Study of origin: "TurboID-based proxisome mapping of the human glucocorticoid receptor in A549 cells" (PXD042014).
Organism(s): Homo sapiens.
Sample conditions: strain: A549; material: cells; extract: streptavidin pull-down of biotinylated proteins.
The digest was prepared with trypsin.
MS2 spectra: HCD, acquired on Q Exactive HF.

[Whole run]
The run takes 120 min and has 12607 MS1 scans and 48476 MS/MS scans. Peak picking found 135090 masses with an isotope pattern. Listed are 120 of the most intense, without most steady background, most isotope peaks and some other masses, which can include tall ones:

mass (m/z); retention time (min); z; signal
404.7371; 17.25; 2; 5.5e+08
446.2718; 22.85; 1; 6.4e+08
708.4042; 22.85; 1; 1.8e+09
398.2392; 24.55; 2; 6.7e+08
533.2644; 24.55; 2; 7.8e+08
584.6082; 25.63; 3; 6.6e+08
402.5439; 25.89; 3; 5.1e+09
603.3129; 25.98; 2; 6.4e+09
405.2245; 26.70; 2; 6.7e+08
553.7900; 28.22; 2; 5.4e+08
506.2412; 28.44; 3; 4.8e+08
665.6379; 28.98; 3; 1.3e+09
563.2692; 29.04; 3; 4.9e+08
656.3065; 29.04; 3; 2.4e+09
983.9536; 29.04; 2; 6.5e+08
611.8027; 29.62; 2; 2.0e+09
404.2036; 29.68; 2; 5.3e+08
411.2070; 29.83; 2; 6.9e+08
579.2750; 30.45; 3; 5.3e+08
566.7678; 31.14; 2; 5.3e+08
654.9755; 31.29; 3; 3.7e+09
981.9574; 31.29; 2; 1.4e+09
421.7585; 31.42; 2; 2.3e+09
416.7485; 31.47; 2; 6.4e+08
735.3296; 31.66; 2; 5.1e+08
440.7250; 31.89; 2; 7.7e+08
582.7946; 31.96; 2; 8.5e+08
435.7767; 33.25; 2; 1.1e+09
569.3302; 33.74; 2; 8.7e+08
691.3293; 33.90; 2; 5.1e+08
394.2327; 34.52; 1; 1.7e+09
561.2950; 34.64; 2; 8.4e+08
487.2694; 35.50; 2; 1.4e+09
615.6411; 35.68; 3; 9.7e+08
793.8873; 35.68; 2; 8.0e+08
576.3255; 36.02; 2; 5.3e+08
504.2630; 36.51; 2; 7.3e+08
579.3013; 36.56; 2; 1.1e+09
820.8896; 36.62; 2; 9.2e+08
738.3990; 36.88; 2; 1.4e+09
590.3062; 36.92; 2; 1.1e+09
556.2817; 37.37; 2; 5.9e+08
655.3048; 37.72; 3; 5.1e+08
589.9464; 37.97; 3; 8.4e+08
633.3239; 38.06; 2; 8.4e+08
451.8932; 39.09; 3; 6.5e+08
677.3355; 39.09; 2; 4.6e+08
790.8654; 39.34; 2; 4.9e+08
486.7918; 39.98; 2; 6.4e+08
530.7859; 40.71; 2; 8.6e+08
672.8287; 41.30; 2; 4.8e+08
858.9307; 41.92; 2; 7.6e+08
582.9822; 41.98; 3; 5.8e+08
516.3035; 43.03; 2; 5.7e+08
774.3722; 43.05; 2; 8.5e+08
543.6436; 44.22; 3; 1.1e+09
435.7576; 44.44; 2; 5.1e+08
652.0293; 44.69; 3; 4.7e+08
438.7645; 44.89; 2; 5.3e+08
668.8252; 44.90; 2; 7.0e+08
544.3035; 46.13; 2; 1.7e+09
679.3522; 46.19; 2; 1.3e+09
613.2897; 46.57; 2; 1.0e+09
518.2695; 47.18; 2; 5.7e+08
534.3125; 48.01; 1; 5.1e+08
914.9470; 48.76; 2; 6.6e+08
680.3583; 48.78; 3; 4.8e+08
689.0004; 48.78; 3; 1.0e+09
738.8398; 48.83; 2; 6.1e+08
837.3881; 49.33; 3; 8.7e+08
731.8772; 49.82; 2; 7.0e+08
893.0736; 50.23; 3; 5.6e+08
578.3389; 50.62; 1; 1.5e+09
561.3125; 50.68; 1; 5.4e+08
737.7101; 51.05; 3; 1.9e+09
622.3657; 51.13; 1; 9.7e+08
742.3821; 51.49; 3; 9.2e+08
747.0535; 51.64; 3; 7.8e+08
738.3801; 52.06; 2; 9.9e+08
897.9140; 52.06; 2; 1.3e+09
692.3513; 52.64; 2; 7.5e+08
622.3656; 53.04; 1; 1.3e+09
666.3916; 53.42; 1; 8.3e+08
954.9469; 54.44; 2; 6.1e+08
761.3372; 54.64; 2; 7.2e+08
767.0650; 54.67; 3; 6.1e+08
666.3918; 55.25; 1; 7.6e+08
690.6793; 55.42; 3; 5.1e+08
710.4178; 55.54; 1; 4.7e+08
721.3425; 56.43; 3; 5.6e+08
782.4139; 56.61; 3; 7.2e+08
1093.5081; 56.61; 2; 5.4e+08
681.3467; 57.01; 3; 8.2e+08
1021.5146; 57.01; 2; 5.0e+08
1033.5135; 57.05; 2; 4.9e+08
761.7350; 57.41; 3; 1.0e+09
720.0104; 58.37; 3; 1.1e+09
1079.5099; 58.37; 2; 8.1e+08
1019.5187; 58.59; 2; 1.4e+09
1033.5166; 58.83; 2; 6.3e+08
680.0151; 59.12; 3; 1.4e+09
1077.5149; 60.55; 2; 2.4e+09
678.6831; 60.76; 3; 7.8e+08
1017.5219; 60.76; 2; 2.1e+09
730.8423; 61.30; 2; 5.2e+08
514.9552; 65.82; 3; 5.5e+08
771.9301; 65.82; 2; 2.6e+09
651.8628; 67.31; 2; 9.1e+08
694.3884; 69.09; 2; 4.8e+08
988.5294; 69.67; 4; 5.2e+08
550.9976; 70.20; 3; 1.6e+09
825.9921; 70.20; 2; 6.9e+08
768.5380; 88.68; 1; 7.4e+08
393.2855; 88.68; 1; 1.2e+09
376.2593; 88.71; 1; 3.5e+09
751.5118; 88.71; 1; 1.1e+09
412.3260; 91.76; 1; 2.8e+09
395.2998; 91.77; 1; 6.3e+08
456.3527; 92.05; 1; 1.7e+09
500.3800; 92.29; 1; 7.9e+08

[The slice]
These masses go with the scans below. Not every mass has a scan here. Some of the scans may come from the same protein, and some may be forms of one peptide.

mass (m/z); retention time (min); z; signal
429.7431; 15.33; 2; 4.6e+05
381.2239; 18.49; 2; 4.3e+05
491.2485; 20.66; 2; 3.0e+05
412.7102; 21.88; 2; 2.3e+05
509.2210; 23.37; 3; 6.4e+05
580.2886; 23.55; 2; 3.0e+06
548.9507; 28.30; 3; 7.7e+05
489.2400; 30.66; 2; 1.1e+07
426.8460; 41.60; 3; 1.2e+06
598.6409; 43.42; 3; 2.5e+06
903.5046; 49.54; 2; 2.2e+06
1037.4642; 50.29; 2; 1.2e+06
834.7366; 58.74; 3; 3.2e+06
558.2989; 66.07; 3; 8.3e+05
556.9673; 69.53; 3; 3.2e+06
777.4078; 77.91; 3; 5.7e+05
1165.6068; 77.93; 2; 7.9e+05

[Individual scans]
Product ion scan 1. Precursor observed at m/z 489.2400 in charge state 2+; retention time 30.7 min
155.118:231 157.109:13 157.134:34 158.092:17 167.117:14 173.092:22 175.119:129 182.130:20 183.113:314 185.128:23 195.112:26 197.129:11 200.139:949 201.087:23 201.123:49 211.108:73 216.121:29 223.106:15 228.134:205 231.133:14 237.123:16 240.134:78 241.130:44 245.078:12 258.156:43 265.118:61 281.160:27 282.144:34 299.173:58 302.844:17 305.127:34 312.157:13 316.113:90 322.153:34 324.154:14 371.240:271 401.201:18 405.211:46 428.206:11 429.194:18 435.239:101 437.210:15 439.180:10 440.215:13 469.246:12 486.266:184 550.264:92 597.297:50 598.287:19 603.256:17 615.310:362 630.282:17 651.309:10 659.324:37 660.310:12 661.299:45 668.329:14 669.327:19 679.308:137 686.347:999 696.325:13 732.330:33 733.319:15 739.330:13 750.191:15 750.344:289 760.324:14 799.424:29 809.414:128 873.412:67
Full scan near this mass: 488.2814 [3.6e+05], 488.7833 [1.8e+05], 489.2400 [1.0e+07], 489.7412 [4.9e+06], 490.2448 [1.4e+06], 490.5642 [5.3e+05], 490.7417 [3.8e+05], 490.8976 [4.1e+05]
Best match: NLAEDIM(ox)R
P(correct): 99%
Matched peaks:
175.12 → y1
322.15 → y2
435.24 → y3
550.26 → y4
679.31 → y5
750.34 → y6
228.13 → b2
299.17 → b3
157.11 → y1-H2O
158.09 → y1-NH3
258.16 → y2-CH4SO
305.13 → y2-NH3
371.24 → y3-CH4SO
486.27 → y4-CH4SO
615.31 → y5-CH4SO
661.30 → y5-H2O
686.35 → y6-CH4SO
732.33 → y6-H2O
733.32 → y6-NH3
799.42 → y7-CH4SO
211.11 → b2-NH3
281.16 → b3-H2O
282.14 → b3-NH3
200.14 → a2
316.11 → internal AED
429.19 → internal LAED

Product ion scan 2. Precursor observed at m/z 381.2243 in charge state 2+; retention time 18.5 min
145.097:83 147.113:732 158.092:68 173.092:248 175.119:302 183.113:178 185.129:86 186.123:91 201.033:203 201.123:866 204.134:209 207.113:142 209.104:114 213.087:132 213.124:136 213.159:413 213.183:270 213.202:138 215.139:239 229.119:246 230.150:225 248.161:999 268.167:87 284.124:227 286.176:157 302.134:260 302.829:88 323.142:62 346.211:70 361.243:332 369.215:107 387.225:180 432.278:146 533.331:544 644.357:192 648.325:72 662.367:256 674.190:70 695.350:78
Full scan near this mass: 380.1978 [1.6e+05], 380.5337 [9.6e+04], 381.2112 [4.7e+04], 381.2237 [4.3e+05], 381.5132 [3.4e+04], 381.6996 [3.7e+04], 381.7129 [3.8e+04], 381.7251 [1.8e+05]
Best match: VETAITK
P(correct): 99%
Matched peaks:
147.11 → y1
248.16 → y2
361.24 → y3
432.28 → y4
533.33 → y5
662.37 → y6
229.12 → b2
230.15 → y2-H2O
644.36 → y6-H2O
201.12 → a2
145.10 → internal TA-CO
173.09 → internal TA
185.13 → internal AI
215.14 → internal IT
268.17 → internal TAI-H2O
284.12 → internal ETA-H2O
286.18 → internal TAI
302.13 → internal ETA
387.23 → internal TAIT

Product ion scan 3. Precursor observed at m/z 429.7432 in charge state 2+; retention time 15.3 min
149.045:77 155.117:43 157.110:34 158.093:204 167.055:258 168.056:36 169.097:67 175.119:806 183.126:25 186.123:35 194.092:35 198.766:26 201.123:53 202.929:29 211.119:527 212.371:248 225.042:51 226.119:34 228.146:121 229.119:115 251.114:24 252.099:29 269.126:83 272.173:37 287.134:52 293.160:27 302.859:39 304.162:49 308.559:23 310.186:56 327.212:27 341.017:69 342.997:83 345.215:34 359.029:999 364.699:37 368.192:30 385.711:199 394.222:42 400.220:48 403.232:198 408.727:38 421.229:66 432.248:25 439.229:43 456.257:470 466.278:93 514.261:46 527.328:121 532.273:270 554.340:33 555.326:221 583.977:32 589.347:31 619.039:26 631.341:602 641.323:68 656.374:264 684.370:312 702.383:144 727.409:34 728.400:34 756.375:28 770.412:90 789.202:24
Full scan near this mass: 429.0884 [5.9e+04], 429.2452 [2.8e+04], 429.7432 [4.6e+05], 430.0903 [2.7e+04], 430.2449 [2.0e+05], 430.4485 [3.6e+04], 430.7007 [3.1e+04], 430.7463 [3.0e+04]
Best match: ARVEVER
P(correct): 99%
Matched peaks:
175.12 → y1
304.16 → y2
403.23 → y3
532.27 → y4
631.34 → y5
394.22 → y6^2
228.15 → b2
327.21 → b3
456.26 → b4
555.33 → b5
684.37 → b6
157.11 → y1-H2O
158.09 → y1-NH3
287.13 → y2-NH3
514.26 → y4-H2O
770.41 → y6-NH3
385.71 → y6-NH3^2
211.12 → b2-NH3
310.19 → b3-NH3
439.23 → b4-NH3
527.33 → a5
656.37 → a6
421.23 → precursor-NH3^2
201.12 → internal VE-CO
229.12 → internal VE

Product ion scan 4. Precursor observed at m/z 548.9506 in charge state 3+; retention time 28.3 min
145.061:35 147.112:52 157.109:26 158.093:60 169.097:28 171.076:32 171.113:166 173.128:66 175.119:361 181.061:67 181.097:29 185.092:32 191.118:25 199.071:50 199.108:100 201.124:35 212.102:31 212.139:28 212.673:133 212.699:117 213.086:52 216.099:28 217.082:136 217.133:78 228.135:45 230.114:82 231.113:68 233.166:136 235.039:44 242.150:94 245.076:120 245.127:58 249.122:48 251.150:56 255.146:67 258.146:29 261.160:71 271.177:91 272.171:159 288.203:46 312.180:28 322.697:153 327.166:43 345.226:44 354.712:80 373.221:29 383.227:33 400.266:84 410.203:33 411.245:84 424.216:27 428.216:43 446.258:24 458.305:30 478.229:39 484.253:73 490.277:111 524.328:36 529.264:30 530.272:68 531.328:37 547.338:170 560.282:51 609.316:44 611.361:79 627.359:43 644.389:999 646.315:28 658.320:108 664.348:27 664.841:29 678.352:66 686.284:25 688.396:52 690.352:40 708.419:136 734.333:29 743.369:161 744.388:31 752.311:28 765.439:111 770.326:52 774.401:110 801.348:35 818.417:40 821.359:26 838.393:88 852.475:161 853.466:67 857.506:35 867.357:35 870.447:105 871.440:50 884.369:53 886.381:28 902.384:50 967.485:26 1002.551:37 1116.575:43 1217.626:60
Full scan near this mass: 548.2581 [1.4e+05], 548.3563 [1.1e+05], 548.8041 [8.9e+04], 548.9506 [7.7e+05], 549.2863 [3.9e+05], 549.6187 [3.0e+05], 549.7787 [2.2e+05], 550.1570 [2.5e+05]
Best match: TPTQTN(deam)GSNVPFKPR
P(correct): 95%
Matched peaks:
175.12 → y1
272.17 → y2
400.27 → y3
547.34 → y4
644.39 → y5
322.70 → y5^2
857.51 → y7
1116.58 → y10
1217.63 → y11
609.32 → y11^2
199.11 → b2
428.22 → b4
529.26 → b5
902.38 → b9
157.11 → y1-H2O
158.09 → y1-NH3
255.15 → y2-NH3
627.36 → y5-NH3
664.35 → y12-H2O^2
664.84 → y12-NH3^2
181.10 → b2-H2O
410.20 → b4-H2O
770.33 → b8-H2O
884.37 → b9-H2O
171.11 → a2
327.17 → internal PTQ
373.22 → internal PFK

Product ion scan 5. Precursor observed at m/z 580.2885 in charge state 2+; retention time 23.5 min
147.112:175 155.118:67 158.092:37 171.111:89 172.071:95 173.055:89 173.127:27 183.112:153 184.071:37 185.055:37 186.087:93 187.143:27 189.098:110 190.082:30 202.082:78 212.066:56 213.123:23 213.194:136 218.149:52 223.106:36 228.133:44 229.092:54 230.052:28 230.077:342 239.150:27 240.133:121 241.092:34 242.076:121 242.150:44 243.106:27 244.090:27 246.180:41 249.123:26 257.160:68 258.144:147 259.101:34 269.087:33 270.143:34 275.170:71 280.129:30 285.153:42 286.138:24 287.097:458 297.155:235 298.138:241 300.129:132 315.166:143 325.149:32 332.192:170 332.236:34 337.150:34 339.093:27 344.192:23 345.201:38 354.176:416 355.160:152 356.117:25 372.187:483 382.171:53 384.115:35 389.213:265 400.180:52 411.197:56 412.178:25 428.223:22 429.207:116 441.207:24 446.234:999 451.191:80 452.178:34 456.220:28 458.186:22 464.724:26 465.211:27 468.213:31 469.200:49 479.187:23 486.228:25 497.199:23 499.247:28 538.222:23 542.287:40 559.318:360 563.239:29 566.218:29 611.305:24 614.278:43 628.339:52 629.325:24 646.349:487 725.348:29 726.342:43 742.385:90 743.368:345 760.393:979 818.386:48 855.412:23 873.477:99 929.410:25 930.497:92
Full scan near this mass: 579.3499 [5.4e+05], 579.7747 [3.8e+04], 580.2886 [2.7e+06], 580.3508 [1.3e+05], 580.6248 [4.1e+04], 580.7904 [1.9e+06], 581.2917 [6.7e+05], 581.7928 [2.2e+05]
Best match: GGDGINSIGGGQK
P(correct): 99%
Matched peaks:
147.11 → y1
275.17 → y2
332.19 → y3
389.21 → y4
446.23 → y5
559.32 → y6
646.35 → y7
760.39 → y8
873.48 → y9
930.50 → y10
230.08 → b3
287.10 → b4
400.18 → b5
257.16 → y2-H2O
258.14 → y2-NH3
315.17 → y3-NH3
372.19 → y4-NH3
429.21 → y5-NH3
542.29 → y6-NH3
628.34 → y7-H2O
629.33 → y7-NH3
742.39 → y8-H2O
743.37 → y8-NH3
212.07 → b3-H2O
269.09 → b4-H2O
382.17 → b5-H2O
497.20 → b6-NH3
202.08 → a3
259.10 → a4
158.09 → internal GQ-CO
171.11 → internal GI
172.07 → internal GGG
173.06 → internal GD
186.09 → internal GQ
228.13 → internal IN
243.11 → internal GGQ
285.15 → internal GIN
286.14 → internal DGI
300.13 → internal GGGQ

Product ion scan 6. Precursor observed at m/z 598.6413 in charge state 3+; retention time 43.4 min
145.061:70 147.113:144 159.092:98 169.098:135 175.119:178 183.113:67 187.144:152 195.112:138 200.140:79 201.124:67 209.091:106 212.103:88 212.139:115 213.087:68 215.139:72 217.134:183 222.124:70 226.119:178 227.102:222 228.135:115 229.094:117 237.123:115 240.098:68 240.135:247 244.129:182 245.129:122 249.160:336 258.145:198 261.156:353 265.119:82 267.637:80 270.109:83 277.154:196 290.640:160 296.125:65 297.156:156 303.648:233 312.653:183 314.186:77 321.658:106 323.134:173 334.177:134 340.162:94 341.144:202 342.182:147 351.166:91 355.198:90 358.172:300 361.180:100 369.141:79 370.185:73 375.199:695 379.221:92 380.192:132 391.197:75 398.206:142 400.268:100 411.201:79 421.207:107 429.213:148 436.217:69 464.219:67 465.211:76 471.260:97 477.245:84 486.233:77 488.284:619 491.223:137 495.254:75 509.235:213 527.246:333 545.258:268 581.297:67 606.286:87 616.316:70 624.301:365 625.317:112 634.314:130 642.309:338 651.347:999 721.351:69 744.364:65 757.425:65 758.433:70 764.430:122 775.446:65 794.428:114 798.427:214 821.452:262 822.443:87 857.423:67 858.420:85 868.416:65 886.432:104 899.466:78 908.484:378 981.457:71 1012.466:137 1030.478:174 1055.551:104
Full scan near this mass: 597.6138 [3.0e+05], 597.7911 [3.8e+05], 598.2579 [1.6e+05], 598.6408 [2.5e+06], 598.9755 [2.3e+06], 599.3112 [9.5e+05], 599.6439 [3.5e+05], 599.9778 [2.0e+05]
Best match: EKGTEPPFSGIYLNNK
P(correct): 99%
Matched peaks:
147.11 → y1
261.16 → y2
375.20 → y3
488.28 → y4
651.35 → y5
764.43 → y6
821.45 → y7
908.48 → y8
1055.55 → y9
258.15 → b2
545.26 → b5
642.31 → b6
321.66 → b6^2
370.19 → b7^2
886.43 → b8
1030.48 → b10
244.13 → y2-NH3
358.17 → y3-NH3
471.26 → y4-NH3
634.31 → y5-NH3
240.14 → b2-H2O
297.16 → b3-H2O
398.21 → b4-H2O
527.25 → b5-H2O
624.30 → b6-H2O
312.65 → b6-H2O^2
721.35 → b7-H2O
361.18 → b7-H2O^2
868.42 → b8-H2O
1012.47 → b10-H2O
145.06 → internal SG
195.11 → internal PP
200.14 → internal LN-CO
209.09 → internal EP-H2O
217.13 → internal PF-CO
227.10 → internal EP
228.14 → internal LN
229.09 → internal NN
245.13 → internal PF
249.16 → internal IY-CO
277.15 → internal IY
334.18 → internal GIY
342.18 → internal PPF
391.20 → internal YLN
421.21 → internal SGIY
429.21 → internal PPFS
486.23 → internal PPFSG

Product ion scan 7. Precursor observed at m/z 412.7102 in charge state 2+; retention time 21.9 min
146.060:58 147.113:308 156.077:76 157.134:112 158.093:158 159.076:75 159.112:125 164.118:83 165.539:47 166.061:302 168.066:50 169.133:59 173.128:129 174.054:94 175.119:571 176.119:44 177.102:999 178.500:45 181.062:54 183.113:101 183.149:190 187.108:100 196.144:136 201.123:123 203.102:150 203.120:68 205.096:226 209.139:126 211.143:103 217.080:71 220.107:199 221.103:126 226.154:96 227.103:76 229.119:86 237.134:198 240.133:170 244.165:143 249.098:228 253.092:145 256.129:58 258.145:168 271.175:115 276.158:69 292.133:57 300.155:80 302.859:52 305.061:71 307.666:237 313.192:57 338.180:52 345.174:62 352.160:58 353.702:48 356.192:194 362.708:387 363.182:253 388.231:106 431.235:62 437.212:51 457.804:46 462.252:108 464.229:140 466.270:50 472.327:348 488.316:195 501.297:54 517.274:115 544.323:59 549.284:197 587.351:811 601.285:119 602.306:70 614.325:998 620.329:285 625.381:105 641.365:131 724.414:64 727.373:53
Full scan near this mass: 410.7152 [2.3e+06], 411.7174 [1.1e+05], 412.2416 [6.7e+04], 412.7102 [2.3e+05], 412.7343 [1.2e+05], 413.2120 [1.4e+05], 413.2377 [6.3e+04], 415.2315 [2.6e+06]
Best match: GFASVSEK
P(correct): 99%
Matched peaks:
147.11 → y1
276.16 → y2
363.18 → y3
462.25 → y4
549.28 → y5
620.33 → y6
205.10 → b2
258.15 → y2-H2O
345.17 → y3-H2O
602.31 → y6-H2O
177.10 → a2

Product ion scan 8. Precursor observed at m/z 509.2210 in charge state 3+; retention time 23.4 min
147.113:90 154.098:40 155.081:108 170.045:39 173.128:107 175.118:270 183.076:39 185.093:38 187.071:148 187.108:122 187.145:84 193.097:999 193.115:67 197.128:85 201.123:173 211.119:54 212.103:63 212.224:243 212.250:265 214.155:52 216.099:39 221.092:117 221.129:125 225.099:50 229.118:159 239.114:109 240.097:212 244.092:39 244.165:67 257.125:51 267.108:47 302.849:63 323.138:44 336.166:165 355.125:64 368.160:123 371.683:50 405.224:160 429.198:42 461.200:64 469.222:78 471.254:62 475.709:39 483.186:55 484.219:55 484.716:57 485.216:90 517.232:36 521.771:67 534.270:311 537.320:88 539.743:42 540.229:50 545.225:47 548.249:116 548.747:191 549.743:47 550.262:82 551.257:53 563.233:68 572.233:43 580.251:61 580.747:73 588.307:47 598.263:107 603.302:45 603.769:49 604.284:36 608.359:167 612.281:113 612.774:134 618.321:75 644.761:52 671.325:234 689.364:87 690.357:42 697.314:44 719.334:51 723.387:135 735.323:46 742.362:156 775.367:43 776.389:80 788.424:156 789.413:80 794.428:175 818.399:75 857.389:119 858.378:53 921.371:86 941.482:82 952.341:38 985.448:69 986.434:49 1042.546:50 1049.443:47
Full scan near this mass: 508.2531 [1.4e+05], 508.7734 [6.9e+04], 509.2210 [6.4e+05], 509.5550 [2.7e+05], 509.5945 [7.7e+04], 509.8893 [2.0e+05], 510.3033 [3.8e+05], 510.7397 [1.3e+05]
Best match: GYQQQDAHEFM(ox)R
P(correct): 99%
Matched peaks:
175.12 → y1
469.22 → y3
598.26 → y4
735.32 → y5
368.16 → y5^2
461.20 → y7^2
1049.44 → y8
221.09 → b2
405.22 → y3-CH4SO
534.27 → y4-CH4SO
580.25 → y4-H2O
671.33 → y5-CH4SO
336.17 → y5-CH4SO^2
742.36 → y6-CH4SO
857.39 → y7-CH4SO
429.20 → y7-CH4SO^2
985.45 → y8-CH4SO
580.75 → y9-NH3^2
644.76 → y10-NH3^2
193.10 → a2
485.22 → internal AHEF

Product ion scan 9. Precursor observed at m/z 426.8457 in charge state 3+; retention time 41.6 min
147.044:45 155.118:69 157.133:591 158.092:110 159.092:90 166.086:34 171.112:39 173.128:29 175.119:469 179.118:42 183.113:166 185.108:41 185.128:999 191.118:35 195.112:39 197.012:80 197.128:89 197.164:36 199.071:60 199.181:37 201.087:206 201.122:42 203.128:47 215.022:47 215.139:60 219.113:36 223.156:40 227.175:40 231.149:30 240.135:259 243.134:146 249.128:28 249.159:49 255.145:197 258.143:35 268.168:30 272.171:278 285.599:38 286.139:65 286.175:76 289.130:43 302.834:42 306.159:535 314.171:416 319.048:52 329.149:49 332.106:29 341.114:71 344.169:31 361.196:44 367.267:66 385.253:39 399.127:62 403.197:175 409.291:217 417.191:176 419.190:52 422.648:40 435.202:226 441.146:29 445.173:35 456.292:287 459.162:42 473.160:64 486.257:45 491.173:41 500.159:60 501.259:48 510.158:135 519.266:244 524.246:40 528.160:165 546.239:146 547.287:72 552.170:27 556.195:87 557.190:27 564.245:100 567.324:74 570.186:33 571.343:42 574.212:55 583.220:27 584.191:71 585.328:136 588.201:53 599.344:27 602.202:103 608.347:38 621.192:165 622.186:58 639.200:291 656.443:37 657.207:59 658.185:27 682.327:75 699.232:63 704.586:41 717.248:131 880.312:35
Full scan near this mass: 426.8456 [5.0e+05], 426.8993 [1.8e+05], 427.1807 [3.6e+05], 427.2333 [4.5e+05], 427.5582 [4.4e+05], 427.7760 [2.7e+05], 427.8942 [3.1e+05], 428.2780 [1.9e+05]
Best match: LGDLYEEEMR with an aluminium ion in place of three protons (+23.958 Da); the site is not settled
P(correct): 90%
Matched peaks:
175.12 → y1
306.16 → y2
435.20 → y3
588.20 → y4
717.25 → y5
880.31 → y6
583.22 → y9^2
171.11 → b2
286.14 → b3
158.09 → y1-NH3
289.13 → y2-NH3
417.19 → y3-H2O
570.19 → y4-H2O
285.60 → y4-H2O^2
699.23 → y5-H2O
574.21 → y9-H2O^2
258.14 → a3

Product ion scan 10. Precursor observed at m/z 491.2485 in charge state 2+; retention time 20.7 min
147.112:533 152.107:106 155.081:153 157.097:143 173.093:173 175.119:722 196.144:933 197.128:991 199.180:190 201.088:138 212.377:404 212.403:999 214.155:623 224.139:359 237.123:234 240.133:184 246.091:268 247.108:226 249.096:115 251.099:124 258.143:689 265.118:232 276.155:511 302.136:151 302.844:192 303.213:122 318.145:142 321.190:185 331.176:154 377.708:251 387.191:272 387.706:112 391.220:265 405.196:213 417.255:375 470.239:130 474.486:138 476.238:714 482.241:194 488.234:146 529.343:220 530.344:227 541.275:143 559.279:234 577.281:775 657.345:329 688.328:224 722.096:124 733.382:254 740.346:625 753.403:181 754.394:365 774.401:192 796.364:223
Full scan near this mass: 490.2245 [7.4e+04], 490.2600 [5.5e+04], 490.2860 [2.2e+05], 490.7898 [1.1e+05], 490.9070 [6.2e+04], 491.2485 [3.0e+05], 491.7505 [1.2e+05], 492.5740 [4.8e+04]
Best match: QIYTAEEK
P(correct): 99%
Matched peaks:
147.11 → y1
276.16 → y2
405.20 → y3
476.24 → y4
577.28 → y5
740.35 → y6
258.14 → y2-H2O
387.19 → y3-H2O
224.14 → b2-H2O
559.28 → b5-H2O
688.33 → b6-H2O
214.16 → a2
482.24 → precursor-H2O^2
302.14 → internal TAE

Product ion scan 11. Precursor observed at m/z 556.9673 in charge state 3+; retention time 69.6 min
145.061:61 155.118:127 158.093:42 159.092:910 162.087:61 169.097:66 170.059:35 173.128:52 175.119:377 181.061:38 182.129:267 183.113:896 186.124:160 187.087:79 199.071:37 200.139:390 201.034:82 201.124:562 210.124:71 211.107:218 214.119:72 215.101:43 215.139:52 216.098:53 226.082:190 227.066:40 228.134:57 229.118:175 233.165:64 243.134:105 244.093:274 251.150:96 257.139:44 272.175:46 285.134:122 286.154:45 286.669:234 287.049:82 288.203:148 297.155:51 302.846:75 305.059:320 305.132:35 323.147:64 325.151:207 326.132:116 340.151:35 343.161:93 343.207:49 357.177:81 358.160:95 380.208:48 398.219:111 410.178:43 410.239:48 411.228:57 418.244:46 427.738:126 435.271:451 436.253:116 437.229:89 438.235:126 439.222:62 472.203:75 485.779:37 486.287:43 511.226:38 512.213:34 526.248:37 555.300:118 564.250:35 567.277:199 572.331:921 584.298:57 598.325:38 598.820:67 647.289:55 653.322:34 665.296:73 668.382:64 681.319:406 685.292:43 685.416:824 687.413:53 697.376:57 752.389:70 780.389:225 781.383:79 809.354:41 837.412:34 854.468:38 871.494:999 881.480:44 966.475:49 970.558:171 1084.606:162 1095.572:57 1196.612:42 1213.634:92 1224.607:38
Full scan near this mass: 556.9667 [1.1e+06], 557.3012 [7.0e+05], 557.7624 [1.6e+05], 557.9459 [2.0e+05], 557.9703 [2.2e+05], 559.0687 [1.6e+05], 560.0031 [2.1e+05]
Best match: QVDLENVWLHFIR
P(correct): 99%
Matched peaks:
175.12 → y1
288.20 → y2
435.27 → y3
572.33 → y4
286.67 → y4^2
685.42 → y5
343.21 → y5^2
871.49 → y6
436.25 → y6^2
970.56 → y7
1084.61 → y8
228.13 → b2
343.16 → b3
158.09 → y1-NH3
418.24 → y3-NH3
555.30 → y4-NH3
668.38 → y5-NH3
854.47 → y6-NH3
427.74 → y6-NH3^2
1196.61 → y9-NH3
598.33 → y9-H2O^2
598.82 → y9-NH3^2
210.12 → b2-H2O
211.11 → b2-NH3
325.15 → b3-H2O
326.13 → b3-NH3
438.24 → b4-H2O
439.22 → b4-NH3
567.28 → b5-H2O
681.32 → b6-H2O
780.39 → b7-H2O
966.48 → b8-H2O
200.14 → a2
186.12 → internal NV-CO
201.12 → internal DL-CO
214.12 → internal NV
215.10 → internal VD
215.14 → internal LE-CO
216.10 → internal EN-CO
226.08 → internal EN-H2O
229.12 → internal DL
243.13 → internal LE
244.09 → internal EN
251.15 → internal LH
257.14 → internal HF-CO
285.13 → internal HF
286.15 → internal VW
340.15 → internal DLE-H2O
357.18 → internal LEN
358.16 → internal DLE
398.22 → internal LHF
437.23 → internal WLH
472.20 → internal DLEN
584.30 → internal WLHF
159.09 → immonium W

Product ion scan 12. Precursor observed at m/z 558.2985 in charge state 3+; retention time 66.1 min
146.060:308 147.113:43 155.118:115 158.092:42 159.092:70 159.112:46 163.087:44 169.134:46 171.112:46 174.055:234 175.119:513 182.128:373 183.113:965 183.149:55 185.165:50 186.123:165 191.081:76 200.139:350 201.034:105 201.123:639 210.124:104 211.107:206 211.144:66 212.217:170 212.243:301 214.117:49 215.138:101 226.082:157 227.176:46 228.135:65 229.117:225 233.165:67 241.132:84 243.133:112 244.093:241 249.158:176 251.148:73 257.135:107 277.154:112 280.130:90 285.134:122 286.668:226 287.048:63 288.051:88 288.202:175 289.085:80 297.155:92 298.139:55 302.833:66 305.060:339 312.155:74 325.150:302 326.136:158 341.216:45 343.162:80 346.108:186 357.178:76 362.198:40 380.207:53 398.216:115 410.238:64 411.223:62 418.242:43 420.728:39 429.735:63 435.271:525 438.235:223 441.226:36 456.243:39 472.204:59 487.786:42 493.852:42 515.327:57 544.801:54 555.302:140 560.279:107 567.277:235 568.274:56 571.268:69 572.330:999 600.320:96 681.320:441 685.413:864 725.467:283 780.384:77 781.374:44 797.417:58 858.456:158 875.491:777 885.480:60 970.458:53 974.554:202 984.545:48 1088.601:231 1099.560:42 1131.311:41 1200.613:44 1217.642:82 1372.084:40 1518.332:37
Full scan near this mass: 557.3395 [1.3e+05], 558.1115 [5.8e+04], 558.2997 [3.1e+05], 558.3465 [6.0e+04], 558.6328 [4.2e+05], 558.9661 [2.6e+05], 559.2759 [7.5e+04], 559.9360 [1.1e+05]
Against scan 11, this peptide measures about 3.99 Da heavier. Shared peaks include scan 11's b2, b3, y1, y2, y3, y4, y4^2 and y5. Moved by the same mass: scan 11's y6 to 875.49, y7 to 974.55, y8 to 1088.60.
Best match: QVDLENVW(kyn)LHFIR
P(correct): 90%
Matched peaks:
175.12 → y1
288.20 → y2
435.27 → y3
572.33 → y4
286.67 → y4^2
685.41 → y5
875.49 → y6
974.55 → y7
487.79 → y7^2
1088.60 → y8
544.80 → y8^2
1217.64 → y9
228.14 → b2
343.16 → b3
456.24 → b4
158.09 → y1-NH3
418.24 → y3-NH3
555.30 → y4-NH3
858.46 → y6-NH3
429.74 → y6-NH3^2
1200.61 → y9-NH3
600.32 → y9-H2O^2
210.12 → b2-H2O
211.11 → b2-NH3
325.15 → b3-H2O
326.14 → b3-NH3
438.24 → b4-H2O
567.28 → b5-H2O
681.32 → b6-H2O
780.38 → b7-H2O
781.37 → b7-NH3
970.46 → b8-H2O
200.14 → a2
186.12 → internal NV-CO
201.12 → internal DL-CO
214.12 → internal NV
215.14 → internal LE-CO
226.08 → internal EN-H2O
229.12 → internal DL
243.13 → internal LE
244.09 → internal EN
251.15 → internal LH
285.13 → internal HF
357.18 → internal LEN
398.22 → internal LHF
441.23 → internal W(kyn)LH
472.20 → internal DLEN
159.09 → immonium W

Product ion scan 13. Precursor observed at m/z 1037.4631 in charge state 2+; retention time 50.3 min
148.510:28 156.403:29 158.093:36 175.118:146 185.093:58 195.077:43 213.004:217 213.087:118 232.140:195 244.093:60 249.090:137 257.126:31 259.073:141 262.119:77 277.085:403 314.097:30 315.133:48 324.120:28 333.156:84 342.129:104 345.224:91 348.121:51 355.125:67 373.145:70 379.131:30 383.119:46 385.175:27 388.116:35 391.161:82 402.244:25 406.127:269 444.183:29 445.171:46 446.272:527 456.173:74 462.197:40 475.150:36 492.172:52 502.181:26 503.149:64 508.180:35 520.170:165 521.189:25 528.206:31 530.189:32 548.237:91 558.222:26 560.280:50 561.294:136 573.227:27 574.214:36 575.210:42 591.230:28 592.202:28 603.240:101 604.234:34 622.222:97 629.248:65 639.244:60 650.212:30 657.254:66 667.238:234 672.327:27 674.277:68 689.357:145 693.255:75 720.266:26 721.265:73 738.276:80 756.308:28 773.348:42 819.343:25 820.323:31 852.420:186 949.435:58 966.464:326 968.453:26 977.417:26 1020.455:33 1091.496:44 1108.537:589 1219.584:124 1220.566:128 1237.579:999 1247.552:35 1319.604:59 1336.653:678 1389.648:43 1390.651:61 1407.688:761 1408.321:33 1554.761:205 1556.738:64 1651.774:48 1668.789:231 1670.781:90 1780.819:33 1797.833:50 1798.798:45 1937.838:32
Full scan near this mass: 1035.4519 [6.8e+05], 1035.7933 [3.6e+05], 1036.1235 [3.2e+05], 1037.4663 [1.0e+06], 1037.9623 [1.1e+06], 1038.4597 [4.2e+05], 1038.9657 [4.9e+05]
Best match: M(ox)EENFAVEAANYQDTIGR
P(correct): 99%
Matched peaks:
175.12 → y1
232.14 → y2
345.22 → y3
446.27 → y4
561.29 → y5
689.36 → y6
852.42 → y7
966.46 → y8
1108.54 → y10
1237.58 → y11
1336.65 → y12
1407.69 → y13
1554.76 → y14
1668.79 → y15
1797.83 → y16
277.09 → b2
406.13 → b3
520.17 → b4
667.24 → b5
738.28 → b6
158.09 → y1-NH3
672.33 → y6-NH3
949.44 → y8-NH3
1390.65 → y13-NH3
1651.77 → y15-NH3
1780.82 → y16-NH3
213.09 → b2-CH4SO
259.07 → b2-H2O
342.13 → b3-CH4SO
388.12 → b3-H2O
456.17 → b4-CH4SO
503.15 → b4-NH3
603.24 → b5-CH4SO
650.21 → b5-NH3
674.28 → b6-CH4SO
720.27 → b6-H2O
773.35 → b7-CH4SO
820.32 → b7-NH3
249.09 → a2
492.17 → a4
639.24 → a5
244.09 → internal EN
257.13 → internal AAN
262.12 → internal NF
333.16 → internal NFA
391.16 → internal ENF
462.20 → internal ENFA

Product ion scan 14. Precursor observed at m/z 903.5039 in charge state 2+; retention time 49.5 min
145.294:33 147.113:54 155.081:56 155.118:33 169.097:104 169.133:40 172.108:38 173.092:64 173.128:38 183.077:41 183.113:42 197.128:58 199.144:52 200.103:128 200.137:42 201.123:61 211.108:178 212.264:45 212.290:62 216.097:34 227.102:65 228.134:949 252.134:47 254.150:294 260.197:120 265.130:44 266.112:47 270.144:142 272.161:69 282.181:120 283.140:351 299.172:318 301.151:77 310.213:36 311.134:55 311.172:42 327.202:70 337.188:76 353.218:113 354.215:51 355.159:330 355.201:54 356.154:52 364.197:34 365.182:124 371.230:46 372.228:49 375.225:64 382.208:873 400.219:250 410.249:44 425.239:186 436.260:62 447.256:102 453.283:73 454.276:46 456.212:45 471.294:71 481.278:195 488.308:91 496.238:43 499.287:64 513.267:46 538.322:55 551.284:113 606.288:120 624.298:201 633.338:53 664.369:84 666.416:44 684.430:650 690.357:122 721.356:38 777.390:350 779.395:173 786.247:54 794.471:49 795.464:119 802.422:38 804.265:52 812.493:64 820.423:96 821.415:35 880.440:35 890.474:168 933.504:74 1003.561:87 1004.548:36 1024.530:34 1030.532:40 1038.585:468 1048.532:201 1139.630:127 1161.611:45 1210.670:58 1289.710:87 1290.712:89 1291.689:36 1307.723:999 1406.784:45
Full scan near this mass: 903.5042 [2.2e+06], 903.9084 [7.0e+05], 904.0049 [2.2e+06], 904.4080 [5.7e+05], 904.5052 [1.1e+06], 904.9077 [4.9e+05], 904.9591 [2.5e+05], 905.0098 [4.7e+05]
Best match: VQATVPATPEQPVLDLK
P(correct): 99%
Matched peaks:
147.11 → y1
260.20 → y2
375.23 → y3
488.31 → y4
684.43 → y6
812.49 → y7
1038.59 → y9
1139.63 → y10
1210.67 → y11
1307.72 → y12
1406.78 → y13
228.13 → b2
299.17 → b3
400.22 → b4
499.29 → b5
666.42 → y6-H2O
794.47 → y7-H2O
795.46 → y7-NH3
1289.71 → y12-H2O
211.11 → b2-NH3
382.21 → b4-H2O
481.28 → b5-H2O
200.14 → a2
471.29 → a5
155.08 → internal AT-H2O
169.10 → internal PA
169.13 → internal VP-CO
172.11 → internal QA-CO
173.09 → internal AT
173.13 → internal TV-CO
183.11 → internal TV-H2O
197.13 → internal VP
200.10 → internal QA
201.12 → internal TV
227.10 → internal PE
252.13 → internal PAT-H2O
254.15 → internal ATV-H2O
270.14 → internal PAT
272.16 → internal ATV
283.14 → internal QAT-H2O
301.15 → internal QAT
310.21 → internal PVL
355.16 → internal PEQ
425.24 → internal PVLD
456.21 → internal TPEQ
496.24 → internal PATPE
538.32 → internal PVLDL
551.28 → internal PEQPV
624.30 → internal PATPEQ
664.37 → internal PEQPVL
1290.71 → y12-H2O iso1

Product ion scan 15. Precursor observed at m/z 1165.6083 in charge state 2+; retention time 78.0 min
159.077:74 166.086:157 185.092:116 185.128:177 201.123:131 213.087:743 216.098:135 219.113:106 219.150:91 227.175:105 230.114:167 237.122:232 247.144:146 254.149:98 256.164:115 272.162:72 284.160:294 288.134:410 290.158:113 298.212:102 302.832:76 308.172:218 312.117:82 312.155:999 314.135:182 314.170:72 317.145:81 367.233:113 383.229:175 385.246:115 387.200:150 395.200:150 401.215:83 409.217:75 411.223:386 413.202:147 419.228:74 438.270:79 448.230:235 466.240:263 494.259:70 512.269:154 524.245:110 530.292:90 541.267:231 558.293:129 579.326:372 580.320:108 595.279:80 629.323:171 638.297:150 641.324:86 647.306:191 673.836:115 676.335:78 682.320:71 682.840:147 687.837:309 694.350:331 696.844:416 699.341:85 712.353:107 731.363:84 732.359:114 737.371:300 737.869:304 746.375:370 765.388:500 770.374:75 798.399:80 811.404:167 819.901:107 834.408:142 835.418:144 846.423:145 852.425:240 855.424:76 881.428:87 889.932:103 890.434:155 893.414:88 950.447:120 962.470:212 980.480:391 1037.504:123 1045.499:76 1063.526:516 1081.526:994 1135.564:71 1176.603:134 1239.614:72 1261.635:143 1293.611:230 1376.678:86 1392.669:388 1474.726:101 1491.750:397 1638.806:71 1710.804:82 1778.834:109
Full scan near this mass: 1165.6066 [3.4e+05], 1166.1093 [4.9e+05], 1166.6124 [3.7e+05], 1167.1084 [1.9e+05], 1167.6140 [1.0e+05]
Best match: GIHSAIDASQTPDVVFASILAAF
P(correct): 99%
Matched peaks:
166.09 → y1
237.12 → y2
308.17 → b3
395.20 → b4
466.24 → b5
579.33 → b6
694.35 → b7
765.39 → b8
852.43 → b9
980.48 → b10
1081.53 → b11
541.27 → b11^2
1293.61 → b13
647.31 → b13^2
1392.67 → b14
696.84 → b14^2
1491.75 → b15
746.38 → b15^2
1638.81 → b16
819.90 → b16^2
855.42 → b17^2
219.11 → y2-H2O
290.16 → b3-H2O
448.23 → b5-H2O
676.34 → b7-H2O
834.41 → b9-H2O
962.47 → b10-H2O
1063.53 → b11-H2O
638.30 → b13-H2O^2
687.84 → b14-H2O^2
1474.73 → b15-NH3
737.37 → b15-H2O^2
737.87 → b15-NH3^2
811.40 → b16-NH3^2
846.42 → b17-H2O^2
889.93 → b18-H2O^2
890.43 → b18-NH3^2
159.08 → internal SA
185.09 → internal PD-CO
185.13 → internal AI
201.12 → internal SI
213.09 → internal PD
216.10 → internal SQ
219.15 → internal VF-CO
227.18 → internal IL
230.11 → internal QT
247.14 → internal VF
254.15 → internal SAI-H2O
256.16 → internal LAA
272.16 → internal SAI
298.21 → internal ILA
312.16 → internal PDV
314.14 → internal TPD
314.17 → internal DVV
317.15 → internal SQT
385.25 → internal ASIL
409.22 → internal IHSA
411.22 → internal PDVV
413.20 → internal TPDV
419.23 → internal FASI
558.29 → internal PDVVF
835.42 → b9-H2O iso1

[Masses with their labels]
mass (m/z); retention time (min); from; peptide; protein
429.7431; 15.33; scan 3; ARVEVER; VIM
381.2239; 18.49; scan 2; VETAITK; WDR43
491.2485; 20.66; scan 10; QIYTAEEK; SMC5
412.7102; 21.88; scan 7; GFASVSEK; DNAAF10
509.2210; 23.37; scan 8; GYQQQDAHEFM(ox)R; USP3
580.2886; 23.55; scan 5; GGDGINSIGGGQK; PLOD2
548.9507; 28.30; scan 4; TPTQTN(deam)GSNVPFKPR; GTF2I
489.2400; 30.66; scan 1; NLAEDIM(ox)R; VIM
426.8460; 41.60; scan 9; LGDLYEEEMR and an aluminium ion in place of three protons (+23.958 Da), position not fixed by the fragments; VIM
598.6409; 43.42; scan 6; EKGTEPPFSGIYLNNK; MSRB2
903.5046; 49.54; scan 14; VQATVPATPEQPVLDLK; UQCRFS1 (or a close relative)
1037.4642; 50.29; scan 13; M(ox)EENFAVEAANYQDTIGR; VIM
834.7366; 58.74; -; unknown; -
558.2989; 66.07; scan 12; QVDLENVW(kyn)LHFIR; PLOD2
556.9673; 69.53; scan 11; QVDLENVWLHFIR; PLOD2
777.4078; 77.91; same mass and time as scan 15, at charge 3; GIHSAIDASQTPDVVFASILAAF; AK2
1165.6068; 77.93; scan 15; GIHSAIDASQTPDVVFASILAAF; AK2

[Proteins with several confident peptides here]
- Scans 1, 3, 9 and 13: 4 peptides of Vimentin (VIM, P08670). These scans cover residues 146-155, 169-175, 177-184 and 347-364 of its 466 residues.
- Scans 5, 11 and 12: 2 peptides of Procollagen-lysine,2-oxoglutarate 5-dioxygenase 2 (PLOD2, O00469). These scans cover residues 77-89 and 615-627 of its 737 residues.